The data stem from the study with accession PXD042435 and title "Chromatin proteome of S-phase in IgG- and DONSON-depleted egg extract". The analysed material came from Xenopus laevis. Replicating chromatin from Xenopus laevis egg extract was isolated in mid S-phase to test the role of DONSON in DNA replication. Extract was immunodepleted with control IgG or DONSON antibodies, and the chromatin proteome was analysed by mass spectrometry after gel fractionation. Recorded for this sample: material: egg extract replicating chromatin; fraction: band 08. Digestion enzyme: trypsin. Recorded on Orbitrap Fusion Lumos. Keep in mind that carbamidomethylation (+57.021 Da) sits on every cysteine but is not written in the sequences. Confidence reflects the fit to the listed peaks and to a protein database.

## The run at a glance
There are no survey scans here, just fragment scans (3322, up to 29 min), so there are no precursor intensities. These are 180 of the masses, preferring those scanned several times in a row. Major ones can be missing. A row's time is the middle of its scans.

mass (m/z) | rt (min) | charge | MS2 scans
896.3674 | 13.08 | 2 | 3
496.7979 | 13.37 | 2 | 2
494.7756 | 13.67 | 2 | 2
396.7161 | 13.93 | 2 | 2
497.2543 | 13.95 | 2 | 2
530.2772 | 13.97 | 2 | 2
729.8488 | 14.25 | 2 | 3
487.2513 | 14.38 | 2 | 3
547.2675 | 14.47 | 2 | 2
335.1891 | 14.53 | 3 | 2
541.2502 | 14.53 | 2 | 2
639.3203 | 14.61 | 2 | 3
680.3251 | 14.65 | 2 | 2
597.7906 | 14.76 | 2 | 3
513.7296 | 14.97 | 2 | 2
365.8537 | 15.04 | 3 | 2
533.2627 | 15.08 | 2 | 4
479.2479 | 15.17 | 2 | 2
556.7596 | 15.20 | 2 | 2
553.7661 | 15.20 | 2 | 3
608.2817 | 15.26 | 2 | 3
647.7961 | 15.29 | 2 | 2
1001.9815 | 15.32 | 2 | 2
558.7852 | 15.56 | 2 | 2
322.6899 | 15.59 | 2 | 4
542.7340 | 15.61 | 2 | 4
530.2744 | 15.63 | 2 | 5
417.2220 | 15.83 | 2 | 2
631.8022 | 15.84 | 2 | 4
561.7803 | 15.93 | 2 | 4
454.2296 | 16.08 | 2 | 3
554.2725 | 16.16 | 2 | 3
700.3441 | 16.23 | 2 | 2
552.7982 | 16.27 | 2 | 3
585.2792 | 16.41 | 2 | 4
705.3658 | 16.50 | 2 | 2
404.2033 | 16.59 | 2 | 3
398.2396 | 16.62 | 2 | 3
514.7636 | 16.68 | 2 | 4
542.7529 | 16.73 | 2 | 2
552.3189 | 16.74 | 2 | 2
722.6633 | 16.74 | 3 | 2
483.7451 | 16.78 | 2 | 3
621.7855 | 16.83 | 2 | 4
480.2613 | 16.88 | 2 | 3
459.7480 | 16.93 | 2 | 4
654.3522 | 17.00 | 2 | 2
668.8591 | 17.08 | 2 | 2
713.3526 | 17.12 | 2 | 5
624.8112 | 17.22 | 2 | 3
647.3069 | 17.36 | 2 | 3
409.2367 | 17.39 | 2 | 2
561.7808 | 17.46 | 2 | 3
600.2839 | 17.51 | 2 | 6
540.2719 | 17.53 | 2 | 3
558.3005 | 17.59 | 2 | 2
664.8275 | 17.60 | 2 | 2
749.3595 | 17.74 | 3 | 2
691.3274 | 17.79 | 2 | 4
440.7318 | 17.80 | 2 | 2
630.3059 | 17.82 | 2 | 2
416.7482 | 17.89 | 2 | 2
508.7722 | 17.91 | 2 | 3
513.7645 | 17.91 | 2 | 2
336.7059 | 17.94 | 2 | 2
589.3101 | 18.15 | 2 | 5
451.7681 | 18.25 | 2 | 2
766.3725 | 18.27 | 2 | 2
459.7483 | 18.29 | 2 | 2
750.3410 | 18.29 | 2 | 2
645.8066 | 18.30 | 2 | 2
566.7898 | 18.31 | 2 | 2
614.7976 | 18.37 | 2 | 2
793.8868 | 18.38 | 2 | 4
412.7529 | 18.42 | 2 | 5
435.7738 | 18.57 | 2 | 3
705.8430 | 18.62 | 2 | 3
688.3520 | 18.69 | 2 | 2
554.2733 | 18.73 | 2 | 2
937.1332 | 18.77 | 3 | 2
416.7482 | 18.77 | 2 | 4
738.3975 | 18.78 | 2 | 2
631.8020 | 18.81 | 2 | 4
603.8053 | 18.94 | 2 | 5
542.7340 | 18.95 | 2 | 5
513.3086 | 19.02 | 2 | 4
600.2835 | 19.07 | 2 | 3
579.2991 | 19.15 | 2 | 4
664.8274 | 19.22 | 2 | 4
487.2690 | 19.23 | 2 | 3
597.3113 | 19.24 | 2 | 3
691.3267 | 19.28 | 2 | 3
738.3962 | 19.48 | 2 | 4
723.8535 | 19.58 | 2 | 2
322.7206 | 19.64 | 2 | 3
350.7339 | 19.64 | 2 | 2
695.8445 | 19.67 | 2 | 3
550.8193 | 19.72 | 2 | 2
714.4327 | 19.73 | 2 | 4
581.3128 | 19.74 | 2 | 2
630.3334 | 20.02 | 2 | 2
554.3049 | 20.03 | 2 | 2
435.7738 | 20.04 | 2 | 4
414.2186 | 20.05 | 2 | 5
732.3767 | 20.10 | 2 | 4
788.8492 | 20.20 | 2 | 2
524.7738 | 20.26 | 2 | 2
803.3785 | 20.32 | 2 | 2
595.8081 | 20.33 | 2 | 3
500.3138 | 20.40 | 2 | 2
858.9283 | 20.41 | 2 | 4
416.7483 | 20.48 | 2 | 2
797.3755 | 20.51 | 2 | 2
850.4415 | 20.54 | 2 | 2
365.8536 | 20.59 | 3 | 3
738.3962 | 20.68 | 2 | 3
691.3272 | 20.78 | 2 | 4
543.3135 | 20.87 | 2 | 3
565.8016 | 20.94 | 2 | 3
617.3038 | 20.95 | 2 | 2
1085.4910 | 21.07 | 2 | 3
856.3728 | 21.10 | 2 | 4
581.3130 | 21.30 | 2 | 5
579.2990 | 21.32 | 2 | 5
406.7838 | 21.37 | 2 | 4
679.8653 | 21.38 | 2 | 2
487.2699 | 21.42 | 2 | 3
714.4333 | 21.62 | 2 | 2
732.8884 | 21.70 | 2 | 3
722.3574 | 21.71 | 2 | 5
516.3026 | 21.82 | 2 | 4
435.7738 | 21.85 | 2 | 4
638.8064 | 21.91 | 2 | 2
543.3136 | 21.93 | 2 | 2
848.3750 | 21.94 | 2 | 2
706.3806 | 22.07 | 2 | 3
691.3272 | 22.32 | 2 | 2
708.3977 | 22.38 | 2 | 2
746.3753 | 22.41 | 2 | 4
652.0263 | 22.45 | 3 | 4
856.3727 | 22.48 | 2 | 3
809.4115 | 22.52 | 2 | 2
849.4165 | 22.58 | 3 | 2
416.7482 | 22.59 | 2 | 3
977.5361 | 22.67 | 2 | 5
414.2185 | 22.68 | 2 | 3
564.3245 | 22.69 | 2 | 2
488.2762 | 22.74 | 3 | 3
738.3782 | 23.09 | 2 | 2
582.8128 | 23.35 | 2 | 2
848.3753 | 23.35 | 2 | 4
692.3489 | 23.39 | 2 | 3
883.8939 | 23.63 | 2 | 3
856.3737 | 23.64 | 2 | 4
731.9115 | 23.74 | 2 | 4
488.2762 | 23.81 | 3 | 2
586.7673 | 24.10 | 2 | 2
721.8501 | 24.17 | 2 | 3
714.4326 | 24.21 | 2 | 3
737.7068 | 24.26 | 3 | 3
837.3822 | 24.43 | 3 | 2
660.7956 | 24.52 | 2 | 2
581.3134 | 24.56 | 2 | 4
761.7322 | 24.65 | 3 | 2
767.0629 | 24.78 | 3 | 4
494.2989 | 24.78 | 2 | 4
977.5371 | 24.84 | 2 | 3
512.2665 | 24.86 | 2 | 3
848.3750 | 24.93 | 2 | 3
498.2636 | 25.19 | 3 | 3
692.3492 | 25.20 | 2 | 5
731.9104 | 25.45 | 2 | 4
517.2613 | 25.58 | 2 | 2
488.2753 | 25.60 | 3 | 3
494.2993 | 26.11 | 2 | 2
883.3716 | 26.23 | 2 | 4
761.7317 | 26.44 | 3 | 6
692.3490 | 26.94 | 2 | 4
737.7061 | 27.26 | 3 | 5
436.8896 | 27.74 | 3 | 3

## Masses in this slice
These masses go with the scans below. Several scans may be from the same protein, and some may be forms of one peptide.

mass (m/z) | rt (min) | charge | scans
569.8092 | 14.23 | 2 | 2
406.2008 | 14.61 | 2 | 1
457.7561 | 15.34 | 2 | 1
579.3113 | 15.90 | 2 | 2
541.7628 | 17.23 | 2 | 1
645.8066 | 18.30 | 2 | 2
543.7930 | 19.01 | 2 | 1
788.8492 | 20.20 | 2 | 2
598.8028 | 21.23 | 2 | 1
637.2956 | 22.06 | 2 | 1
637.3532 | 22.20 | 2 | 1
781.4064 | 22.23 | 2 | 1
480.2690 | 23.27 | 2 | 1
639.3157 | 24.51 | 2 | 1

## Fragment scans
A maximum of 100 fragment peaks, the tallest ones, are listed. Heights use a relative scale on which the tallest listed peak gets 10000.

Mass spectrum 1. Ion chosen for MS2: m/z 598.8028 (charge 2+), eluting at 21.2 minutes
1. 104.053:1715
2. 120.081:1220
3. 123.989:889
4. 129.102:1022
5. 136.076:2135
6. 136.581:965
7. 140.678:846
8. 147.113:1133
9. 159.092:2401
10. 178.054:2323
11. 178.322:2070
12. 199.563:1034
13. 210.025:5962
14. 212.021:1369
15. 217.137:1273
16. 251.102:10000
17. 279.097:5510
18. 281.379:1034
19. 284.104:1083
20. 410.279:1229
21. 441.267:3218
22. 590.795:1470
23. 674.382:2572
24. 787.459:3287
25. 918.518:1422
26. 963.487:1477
Plausible peptides:
1. DYMINSNVIK (confidence 90%)
Source protein: Uroplakin 1A L homeolog isoform X1 (upk1a.L, A0A1L8FPJ0)
Fragment annotation: 147.113 = y1, 674.382 = y6, 787.459 = y7, 279.097 = b2, 129.102 = y1-H2O, 251.102 = a2, 104.053 = Imm-M, 136.076 = Imm-Y

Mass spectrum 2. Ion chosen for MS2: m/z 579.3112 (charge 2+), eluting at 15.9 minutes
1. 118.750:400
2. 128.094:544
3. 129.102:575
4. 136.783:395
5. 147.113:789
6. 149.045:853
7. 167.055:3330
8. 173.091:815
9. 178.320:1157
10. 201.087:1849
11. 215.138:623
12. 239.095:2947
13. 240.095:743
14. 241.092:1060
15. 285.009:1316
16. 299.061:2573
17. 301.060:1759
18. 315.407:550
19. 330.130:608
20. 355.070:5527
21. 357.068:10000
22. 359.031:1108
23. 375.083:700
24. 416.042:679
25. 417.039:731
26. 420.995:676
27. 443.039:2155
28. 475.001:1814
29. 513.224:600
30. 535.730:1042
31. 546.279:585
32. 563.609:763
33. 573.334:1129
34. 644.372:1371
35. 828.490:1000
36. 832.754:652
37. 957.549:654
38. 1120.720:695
Plausible peptides:
1. AEEALAAVQQK (confidence 99%)
Source protein: Cytoskeleton-associated protein 4 L homeolog (ckap4.L, Q566H9)
Fragment annotation: 147.113 = y1, 573.334 = y5, 644.372 = y6, 828.490 = y8, 201.087 = b2, 330.130 = b3, 129.102 = y1-H2O, 173.091 = a2

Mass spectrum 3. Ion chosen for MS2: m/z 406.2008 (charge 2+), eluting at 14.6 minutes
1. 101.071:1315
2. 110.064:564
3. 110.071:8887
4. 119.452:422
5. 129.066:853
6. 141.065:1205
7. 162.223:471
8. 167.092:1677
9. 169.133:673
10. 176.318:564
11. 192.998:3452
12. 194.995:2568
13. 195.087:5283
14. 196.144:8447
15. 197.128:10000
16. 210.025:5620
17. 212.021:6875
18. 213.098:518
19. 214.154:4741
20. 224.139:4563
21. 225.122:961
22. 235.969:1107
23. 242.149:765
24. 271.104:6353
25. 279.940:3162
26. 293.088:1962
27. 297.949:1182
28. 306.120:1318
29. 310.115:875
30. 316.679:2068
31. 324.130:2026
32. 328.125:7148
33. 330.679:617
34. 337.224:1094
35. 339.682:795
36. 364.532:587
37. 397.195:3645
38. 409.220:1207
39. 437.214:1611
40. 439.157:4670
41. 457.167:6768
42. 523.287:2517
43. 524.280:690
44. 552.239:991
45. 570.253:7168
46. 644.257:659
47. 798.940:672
Plausible peptides:
1. QLLEGHD (confidence 99%)
Source protein: Keratin, type I cytoskeletal 19 (krt19.L, Q6IRP5) (or a close relative)
Fragment annotation: 271.104 = y2, 328.125 = y3, 457.167 = y4, 570.253 = y5, 242.149 = b2, 339.682 = b6^2, 310.115 = y3-H2O, 439.157 = y4-H2O, 552.239 = y5-H2O, 224.139 = b2-H2O, 225.122 = b2-NH3, 337.224 = b3-H2O, 523.287 = b5-H2O, 330.679 = b6-H2O^2, 101.071 = a1, 214.154 = a2, 397.195 = parent-H2O^2, 167.092 = int GH-CO, 195.087 = int GH, 306.120 = int EGH-H2O, 324.130 = int EGH, 437.214 = int LEGH, 110.071 = Imm-H

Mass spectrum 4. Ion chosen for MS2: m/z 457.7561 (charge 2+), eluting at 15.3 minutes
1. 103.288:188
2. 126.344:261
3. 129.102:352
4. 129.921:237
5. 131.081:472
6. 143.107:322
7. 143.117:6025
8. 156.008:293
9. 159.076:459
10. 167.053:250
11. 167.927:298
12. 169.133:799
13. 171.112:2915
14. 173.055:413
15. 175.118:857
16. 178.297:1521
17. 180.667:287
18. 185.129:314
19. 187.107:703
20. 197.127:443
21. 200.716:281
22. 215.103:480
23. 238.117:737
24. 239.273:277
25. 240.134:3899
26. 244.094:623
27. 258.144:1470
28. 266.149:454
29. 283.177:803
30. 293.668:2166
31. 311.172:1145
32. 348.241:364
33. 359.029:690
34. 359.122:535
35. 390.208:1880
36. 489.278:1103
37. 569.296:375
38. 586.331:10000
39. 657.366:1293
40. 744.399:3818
Plausible peptides:
1. GLSAPVGASR (confidence 99%)
Source protein: a variant or close relative of Keratin, type I cytoskeletal 19 (krt19.L, Q6IRP5)
Fragment annotation: 175.118 = y1, 390.208 = y4, 489.278 = y5, 586.331 = y6, 293.668 = y6^2, 657.366 = y7, 744.399 = y8, 171.112 = b2, 258.144 = b3, 240.134 = b3-H2O, 311.172 = b4-H2O, 143.117 = a2, 131.081 = int SA-CO, 159.076 = int SA, 169.133 = int PV-CO, 197.127 = int PV

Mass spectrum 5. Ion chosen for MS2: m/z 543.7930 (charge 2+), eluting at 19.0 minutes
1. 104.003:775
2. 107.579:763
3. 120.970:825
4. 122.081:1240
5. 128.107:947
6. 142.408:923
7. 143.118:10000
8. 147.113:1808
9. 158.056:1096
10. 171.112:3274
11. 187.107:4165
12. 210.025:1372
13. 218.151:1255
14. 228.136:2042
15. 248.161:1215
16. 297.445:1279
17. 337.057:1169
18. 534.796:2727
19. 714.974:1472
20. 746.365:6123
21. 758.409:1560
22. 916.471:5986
Plausible peptides:
1. GLGLDENGIAK (confidence 99%)
Source protein: RuvB-like 1 (ruvbl1, Q9DE26)
Fragment annotation: 147.113 = y1, 218.151 = y2, 746.365 = y7, 916.471 = y9, 171.112 = b2, 228.136 = b3, 143.118 = a2

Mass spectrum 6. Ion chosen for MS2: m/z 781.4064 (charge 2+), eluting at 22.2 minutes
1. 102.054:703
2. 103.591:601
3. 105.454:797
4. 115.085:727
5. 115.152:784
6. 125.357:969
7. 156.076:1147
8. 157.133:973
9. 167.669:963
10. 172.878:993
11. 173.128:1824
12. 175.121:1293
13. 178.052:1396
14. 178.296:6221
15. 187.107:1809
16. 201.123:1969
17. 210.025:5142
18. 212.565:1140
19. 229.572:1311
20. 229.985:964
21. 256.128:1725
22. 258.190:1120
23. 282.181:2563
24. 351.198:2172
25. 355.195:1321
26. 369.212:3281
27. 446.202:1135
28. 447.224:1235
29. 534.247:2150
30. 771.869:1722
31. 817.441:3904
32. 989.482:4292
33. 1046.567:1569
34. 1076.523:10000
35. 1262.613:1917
Plausible peptides:
1. LSVSVSGDGLLSGNEK (confidence 90%)
Source protein: a variant or close relative of Keratin, type I cytoskeletal 19 (krt19.L, Q6IRP5)
Fragment annotation: 447.224 = y4, 534.247 = y5, 817.441 = y8, 989.482 = y10, 1076.523 = y11, 1262.613 = y13, 201.123 = b2, 282.181 = b3-H2O, 369.212 = b4-H2O, 173.128 = a2, 187.107 = int SV, 102.054 = Imm-E

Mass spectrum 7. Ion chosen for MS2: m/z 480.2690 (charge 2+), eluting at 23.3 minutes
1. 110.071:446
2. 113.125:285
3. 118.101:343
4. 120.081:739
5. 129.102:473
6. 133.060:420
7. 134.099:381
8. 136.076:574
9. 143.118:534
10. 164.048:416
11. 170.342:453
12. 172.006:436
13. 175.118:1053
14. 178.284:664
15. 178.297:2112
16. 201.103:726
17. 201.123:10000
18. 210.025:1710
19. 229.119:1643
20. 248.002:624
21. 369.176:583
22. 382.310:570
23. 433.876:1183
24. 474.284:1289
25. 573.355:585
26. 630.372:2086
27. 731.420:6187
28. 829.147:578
Plausible peptides:
1. DITGVWLR (confidence 99%)
Source protein: Uroplakin 1A L homeolog isoform X1 (upk1a.L, A0A1L8FPJ0)
Fragment annotation: 175.118 = y1, 474.284 = y3, 573.355 = y4, 630.372 = y5, 731.420 = y6, 229.119 = b2, 369.176 = b4-H2O, 201.123 = a2

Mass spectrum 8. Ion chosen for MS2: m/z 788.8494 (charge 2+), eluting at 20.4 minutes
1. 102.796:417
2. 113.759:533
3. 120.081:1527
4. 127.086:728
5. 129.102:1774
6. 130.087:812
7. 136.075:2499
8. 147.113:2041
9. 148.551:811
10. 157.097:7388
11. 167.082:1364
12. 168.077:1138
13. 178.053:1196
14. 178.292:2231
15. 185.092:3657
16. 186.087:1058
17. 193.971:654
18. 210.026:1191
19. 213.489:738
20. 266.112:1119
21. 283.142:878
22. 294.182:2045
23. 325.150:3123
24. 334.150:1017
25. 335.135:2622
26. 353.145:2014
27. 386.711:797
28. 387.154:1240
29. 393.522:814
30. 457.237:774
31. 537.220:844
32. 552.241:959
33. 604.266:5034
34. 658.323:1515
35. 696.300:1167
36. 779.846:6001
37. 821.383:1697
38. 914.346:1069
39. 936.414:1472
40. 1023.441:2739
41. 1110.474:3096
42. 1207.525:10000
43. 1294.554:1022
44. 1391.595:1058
Plausible peptides:
1. QGPSPSSDYSNYFK (confidence 99%)
Source protein: Keratin, type I cytoskeletal 19 (krt19.L, Q6IRP5) (or a close relative)
Fragment annotation: 147.113 = y1, 294.182 = y2, 457.237 = y3, 658.323 = y5, 821.383 = y6, 936.414 = y7, 1023.441 = y8, 1110.474 = y9, 1207.525 = y10, 604.266 = y10^2, 1294.554 = y11, 1391.595 = y12, 696.300 = y12^2, 186.087 = b2, 283.142 = b3, 129.102 = y1-H2O, 130.087 = y1-NH3, 168.077 = b2-H2O, 266.112 = b3-NH3, 353.145 = b4-NH3, 537.220 = b6-NH3, 779.846 = parent-H2O^2, 157.097 = int PS-CO, 167.082 = int PS-H2O, 185.092 = int PS, 387.154 = int PSSD, 120.081 = Imm-F, 136.075 = Imm-Y

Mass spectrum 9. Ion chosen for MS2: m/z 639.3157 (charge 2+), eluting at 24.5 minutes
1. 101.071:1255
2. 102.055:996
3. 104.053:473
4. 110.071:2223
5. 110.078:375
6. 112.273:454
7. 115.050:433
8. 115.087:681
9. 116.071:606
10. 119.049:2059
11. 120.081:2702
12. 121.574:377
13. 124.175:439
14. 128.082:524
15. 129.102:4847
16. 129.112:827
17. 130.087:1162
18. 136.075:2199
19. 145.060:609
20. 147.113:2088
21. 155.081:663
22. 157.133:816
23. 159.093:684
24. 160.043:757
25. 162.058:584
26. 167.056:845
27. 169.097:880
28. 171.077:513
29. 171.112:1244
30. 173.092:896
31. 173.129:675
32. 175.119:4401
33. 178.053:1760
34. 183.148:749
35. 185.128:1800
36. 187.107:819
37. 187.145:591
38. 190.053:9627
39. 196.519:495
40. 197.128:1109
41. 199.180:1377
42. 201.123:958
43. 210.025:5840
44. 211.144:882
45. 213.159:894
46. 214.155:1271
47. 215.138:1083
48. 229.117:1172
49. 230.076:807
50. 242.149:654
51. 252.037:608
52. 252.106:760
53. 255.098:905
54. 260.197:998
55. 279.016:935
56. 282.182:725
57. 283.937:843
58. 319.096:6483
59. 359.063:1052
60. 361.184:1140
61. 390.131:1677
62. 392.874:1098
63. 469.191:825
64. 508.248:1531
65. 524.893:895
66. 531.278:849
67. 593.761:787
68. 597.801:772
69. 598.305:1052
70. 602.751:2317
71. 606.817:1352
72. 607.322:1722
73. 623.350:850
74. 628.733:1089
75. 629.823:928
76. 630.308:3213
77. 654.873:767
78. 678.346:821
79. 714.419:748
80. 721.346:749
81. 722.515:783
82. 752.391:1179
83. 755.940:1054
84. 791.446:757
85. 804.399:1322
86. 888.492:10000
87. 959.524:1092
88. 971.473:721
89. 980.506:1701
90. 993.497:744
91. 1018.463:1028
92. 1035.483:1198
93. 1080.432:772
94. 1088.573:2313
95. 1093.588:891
Plausible peptides:
1. [+42.0106]-M[+15.9949]EAPLAVFGER (confidence 99%)
Source protein: T-complex protein 1 subunit alpha (tcp1.L, Q7ZXN9)
Fragment annotation: 175.119 = y1, 361.184 = y3, 508.248 = y4, 607.322 = y5, 678.346 = y6, 791.446 = y7, 888.492 = y8, 959.524 = y9, 1088.573 = y10, 190.053 = b1, 319.096 = b2, 390.131 = b3, 255.098 = b2-CH4SO, 162.058 = a1, 630.308 = parent-H2O^2, 282.182 = int APL, 102.055 = Imm-E, 104.053 = Imm-M, 120.081 = Imm-F, 129.112 = Imm-R
Looks chimeric with: LALDIEIATYR [z=2] - 185.128 = b2, 623.350 = y5, 752.391 = y6, 980.506 = y8, 1093.588 = y9

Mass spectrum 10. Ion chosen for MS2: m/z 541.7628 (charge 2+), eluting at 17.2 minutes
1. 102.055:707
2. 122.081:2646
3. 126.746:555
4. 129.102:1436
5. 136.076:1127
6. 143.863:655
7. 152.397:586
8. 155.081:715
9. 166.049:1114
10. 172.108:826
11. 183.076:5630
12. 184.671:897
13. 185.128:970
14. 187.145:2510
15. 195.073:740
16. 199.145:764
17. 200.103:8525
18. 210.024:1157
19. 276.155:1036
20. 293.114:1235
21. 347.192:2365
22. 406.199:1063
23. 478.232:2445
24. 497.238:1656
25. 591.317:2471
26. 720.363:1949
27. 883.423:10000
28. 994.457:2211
Plausible peptides:
1. AQYELMAEK (confidence 99%)
Source protein: a variant or close relative of Keratin, type I cytoskeletal 19 (krt19.L, Q6IRP5)
Fragment annotation: 276.155 = y2, 347.192 = y3, 478.232 = y4, 591.317 = y5, 720.363 = y6, 883.423 = y7, 200.103 = b2, 129.102 = y1-H2O, 994.457 = y8-NH3, 497.238 = y8-H2O^2, 183.076 = b2-NH3, 172.108 = a2, 293.114 = int YE, 406.199 = int YEL, 102.055 = Imm-E, 136.076 = Imm-Y

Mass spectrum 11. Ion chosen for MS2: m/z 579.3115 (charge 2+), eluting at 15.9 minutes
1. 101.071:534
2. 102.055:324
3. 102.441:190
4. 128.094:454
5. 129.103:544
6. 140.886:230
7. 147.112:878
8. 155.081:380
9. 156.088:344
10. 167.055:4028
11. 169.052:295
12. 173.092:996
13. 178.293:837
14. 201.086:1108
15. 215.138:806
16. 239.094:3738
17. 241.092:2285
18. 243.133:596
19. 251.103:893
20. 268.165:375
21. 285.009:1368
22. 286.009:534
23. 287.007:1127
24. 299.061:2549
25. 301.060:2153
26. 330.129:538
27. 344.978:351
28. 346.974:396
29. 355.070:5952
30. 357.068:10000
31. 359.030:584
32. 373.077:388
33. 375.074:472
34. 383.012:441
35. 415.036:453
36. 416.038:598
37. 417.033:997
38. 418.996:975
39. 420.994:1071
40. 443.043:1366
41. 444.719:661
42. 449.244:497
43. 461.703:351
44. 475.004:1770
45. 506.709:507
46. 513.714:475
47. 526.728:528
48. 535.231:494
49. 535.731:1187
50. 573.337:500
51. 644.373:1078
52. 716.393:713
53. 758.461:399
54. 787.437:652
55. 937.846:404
The same precursor as scan 2 and at about the same time. The peaks in common include that scan's b2, b3, y1, y5 and y6.
Plausible peptides:
1. AEEALAAVQQK (confidence 90%)
Source protein: Cytoskeleton-associated protein 4 L homeolog (ckap4.L, Q566H9)
Fragment annotation: 147.112 = y1, 573.337 = y5, 644.373 = y6, 201.086 = b2, 330.129 = b3, 129.103 = y1-H2O, 173.092 = a2, 101.071 = Imm-Q, 102.055 = Imm-E

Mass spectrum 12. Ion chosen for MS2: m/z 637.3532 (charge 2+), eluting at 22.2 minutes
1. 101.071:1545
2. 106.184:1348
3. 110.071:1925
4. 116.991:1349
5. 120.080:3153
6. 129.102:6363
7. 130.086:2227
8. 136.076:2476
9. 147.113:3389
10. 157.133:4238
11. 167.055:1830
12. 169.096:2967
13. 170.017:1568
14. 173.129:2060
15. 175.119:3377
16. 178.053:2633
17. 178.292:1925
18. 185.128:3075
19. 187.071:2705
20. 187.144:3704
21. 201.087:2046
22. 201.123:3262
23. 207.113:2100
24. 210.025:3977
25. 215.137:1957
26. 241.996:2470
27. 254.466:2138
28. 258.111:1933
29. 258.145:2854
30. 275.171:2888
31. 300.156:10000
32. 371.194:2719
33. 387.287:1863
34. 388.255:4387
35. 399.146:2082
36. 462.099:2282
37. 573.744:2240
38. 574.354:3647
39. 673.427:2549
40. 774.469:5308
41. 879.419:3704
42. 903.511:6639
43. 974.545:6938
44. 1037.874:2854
Plausible peptides:
1. ADLAETVSVLQK (confidence 99%)
Source protein: Cytoskeleton-associated protein 4 L homeolog (ckap4.L, Q566H9)
Fragment annotation: 147.113 = y1, 275.171 = y2, 388.255 = y3, 574.354 = y5, 673.427 = y6, 774.469 = y7, 903.511 = y8, 974.545 = y9, 187.071 = b2, 300.156 = b3, 371.194 = b4, 129.102 = y1-H2O, 130.086 = y1-NH3, 258.145 = y2-NH3, 157.133 = int LA-CO, 173.129 = int TV-CO, 185.128 = int LA, 201.087 = int AE, 201.123 = int TV, 101.071 = Imm-Q

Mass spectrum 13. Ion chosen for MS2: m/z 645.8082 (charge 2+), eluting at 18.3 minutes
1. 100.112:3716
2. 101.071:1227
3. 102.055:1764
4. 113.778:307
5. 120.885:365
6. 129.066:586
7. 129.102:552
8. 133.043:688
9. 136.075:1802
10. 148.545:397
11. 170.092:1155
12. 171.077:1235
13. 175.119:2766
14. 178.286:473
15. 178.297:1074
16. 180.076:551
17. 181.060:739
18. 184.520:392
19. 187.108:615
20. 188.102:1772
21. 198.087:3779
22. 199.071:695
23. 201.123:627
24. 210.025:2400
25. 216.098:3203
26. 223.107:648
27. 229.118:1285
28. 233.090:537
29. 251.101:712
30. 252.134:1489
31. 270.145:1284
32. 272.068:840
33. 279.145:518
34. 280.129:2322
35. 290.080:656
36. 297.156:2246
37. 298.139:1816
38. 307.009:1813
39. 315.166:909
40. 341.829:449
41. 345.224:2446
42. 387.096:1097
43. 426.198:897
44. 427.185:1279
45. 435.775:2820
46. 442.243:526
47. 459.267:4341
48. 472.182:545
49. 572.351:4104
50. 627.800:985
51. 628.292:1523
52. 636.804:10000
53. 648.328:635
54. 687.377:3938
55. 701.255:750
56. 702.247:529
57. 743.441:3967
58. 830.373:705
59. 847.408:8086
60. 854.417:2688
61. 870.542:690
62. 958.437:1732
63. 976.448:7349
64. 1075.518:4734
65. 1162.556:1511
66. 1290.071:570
Plausible peptides:
1. QSVECDINGLR (confidence 99%)
Source protein: Keratin, type I cytoskeletal 19 (krt19.L, Q6IRP5) (or a close relative)
Fragment annotation: 175.119 = y1, 345.224 = y3, 459.267 = y4, 572.351 = y5, 687.377 = y6, 847.408 = y7, 976.448 = y8, 1075.518 = y9, 1162.556 = y10, 216.098 = b2, 315.166 = b3, 442.243 = y4-NH3, 958.437 = y8-H2O, 198.087 = b2-H2O, 199.071 = b2-NH3, 297.156 = b3-H2O, 298.139 = b3-NH3, 426.198 = b4-H2O, 427.185 = b4-NH3, 701.255 = b6-H2O, 101.071 = a1, 188.102 = a2, 636.804 = parent-H2O^2, 187.108 = int SV, 201.123 = int VE-CO, 229.118 = int VE, 272.068 = int EC-H2O, 290.080 = int EC, 102.055 = Imm-E, 133.043 = Imm-C(cam)

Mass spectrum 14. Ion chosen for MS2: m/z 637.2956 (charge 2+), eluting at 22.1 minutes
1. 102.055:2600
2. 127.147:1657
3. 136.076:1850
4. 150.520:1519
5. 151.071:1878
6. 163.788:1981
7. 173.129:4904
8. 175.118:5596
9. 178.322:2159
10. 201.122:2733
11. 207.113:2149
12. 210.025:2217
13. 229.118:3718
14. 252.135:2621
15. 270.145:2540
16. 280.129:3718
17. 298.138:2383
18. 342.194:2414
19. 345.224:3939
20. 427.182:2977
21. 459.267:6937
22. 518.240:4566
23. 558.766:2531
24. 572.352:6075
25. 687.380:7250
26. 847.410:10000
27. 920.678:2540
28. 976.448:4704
Relative to scan 13, the neutral mass is about 17.03 Da lighter. Shared peaks include that scan's y1, y3, y4, y5, y6, y7 and y8. Moved by the same mass: scan 13's b3 to 298.138.
Plausible peptides:
1. [-17.0265]-QSVECDINGLR (confidence 99%)
Source protein: Keratin, type I cytoskeletal 19 (krt19.L, Q6IRP5) (or a close relative)
Fragment annotation: 175.118 = y1, 345.224 = y3, 459.267 = y4, 572.352 = y5, 687.380 = y6, 847.410 = y7, 976.448 = y8, 298.138 = b3, 427.182 = b4, 280.129 = b3-H2O, 270.145 = a3, 201.122 = int VE-CO, 229.118 = int VE, 102.055 = Imm-E

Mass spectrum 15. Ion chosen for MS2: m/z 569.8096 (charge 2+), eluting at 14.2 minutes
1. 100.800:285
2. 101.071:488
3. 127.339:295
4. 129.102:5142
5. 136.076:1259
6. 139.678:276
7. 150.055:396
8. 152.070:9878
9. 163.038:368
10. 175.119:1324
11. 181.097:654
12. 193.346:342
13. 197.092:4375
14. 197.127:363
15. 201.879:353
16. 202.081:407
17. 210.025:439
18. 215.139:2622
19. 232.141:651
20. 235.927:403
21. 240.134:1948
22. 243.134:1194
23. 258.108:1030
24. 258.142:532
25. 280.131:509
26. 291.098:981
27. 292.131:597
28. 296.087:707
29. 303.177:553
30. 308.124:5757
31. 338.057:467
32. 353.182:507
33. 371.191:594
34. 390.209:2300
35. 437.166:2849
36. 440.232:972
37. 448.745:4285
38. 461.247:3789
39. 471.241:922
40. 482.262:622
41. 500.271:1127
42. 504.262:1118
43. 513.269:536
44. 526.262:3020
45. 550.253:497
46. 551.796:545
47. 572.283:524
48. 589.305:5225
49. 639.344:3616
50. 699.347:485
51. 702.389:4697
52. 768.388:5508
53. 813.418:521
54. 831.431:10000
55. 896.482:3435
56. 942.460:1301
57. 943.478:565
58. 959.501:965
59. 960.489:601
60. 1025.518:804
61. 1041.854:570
Plausible peptides:
1. LEKEISTYR (confidence 99%)
Source protein: Keratin, type I cytoskeletal 19 (krt19.L, Q6IRP5) (or a close relative)
Fragment annotation: 175.119 = y1, 526.262 = y4, 639.344 = y5, 768.388 = y6, 896.482 = y7, 448.745 = y7^2, 1025.518 = y8, 513.269 = y8^2, 243.134 = b2, 500.271 = b4, 440.232 = y7-NH3^2, 504.262 = y8-H2O^2, 482.262 = b4-H2O, 215.139 = a2, 136.076 = Imm-Y

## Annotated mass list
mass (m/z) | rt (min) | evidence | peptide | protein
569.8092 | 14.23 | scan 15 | LEKEISTYR | krt19.L (or a close relative)
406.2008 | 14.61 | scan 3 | QLLEGHD | krt19.L (or a close relative)
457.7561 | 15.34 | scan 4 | GLSAPVGASR | a variant or close relative of krt19.L
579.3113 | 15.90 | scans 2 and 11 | AEEALAAVQQK | ckap4.L
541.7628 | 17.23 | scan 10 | AQYELMAEK | a variant or close relative of krt19.L
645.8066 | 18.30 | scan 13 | QSVECDINGLR | krt19.L (or a close relative)
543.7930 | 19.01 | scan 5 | GLGLDENGIAK | ruvbl1
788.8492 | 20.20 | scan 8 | QGPSPSSDYSNYFK | krt19.L (or a close relative)
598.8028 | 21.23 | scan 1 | DYMINSNVIK | upk1a.L
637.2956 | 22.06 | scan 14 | [-17.0265]-QSVECDINGLR | krt19.L (or a close relative)
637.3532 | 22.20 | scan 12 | ADLAETVSVLQK | ckap4.L
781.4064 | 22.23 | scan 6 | LSVSVSGDGLLSGNEK | a variant or close relative of krt19.L
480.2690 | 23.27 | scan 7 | DITGVWLR | upk1a.L
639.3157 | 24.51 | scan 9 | [+42.0106]-M[+15.9949]EAPLAVFGER | tcp1.L

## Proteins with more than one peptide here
- Scans 1 and 7: 2 peptides of Uroplakin 1A L homeolog isoform X1 (upk1a.L, A0A1L8FPJ0). These scans cover residues 112-121 and 138-145 of its 252 residues.
- Scans 2, 11 and 12: 2 peptides of Cytoskeleton-associated protein 4 L homeolog (ckap4.L, Q566H9). These scans cover residues 95-106 and 384-394 of its 548 residues.
- Scans 3, 4, 6, 8, 10, 13, 14 and 15: 7 peptides of Keratin, type I cytoskeletal 19 (krt19.L, Q6IRP5) or of its close relatives.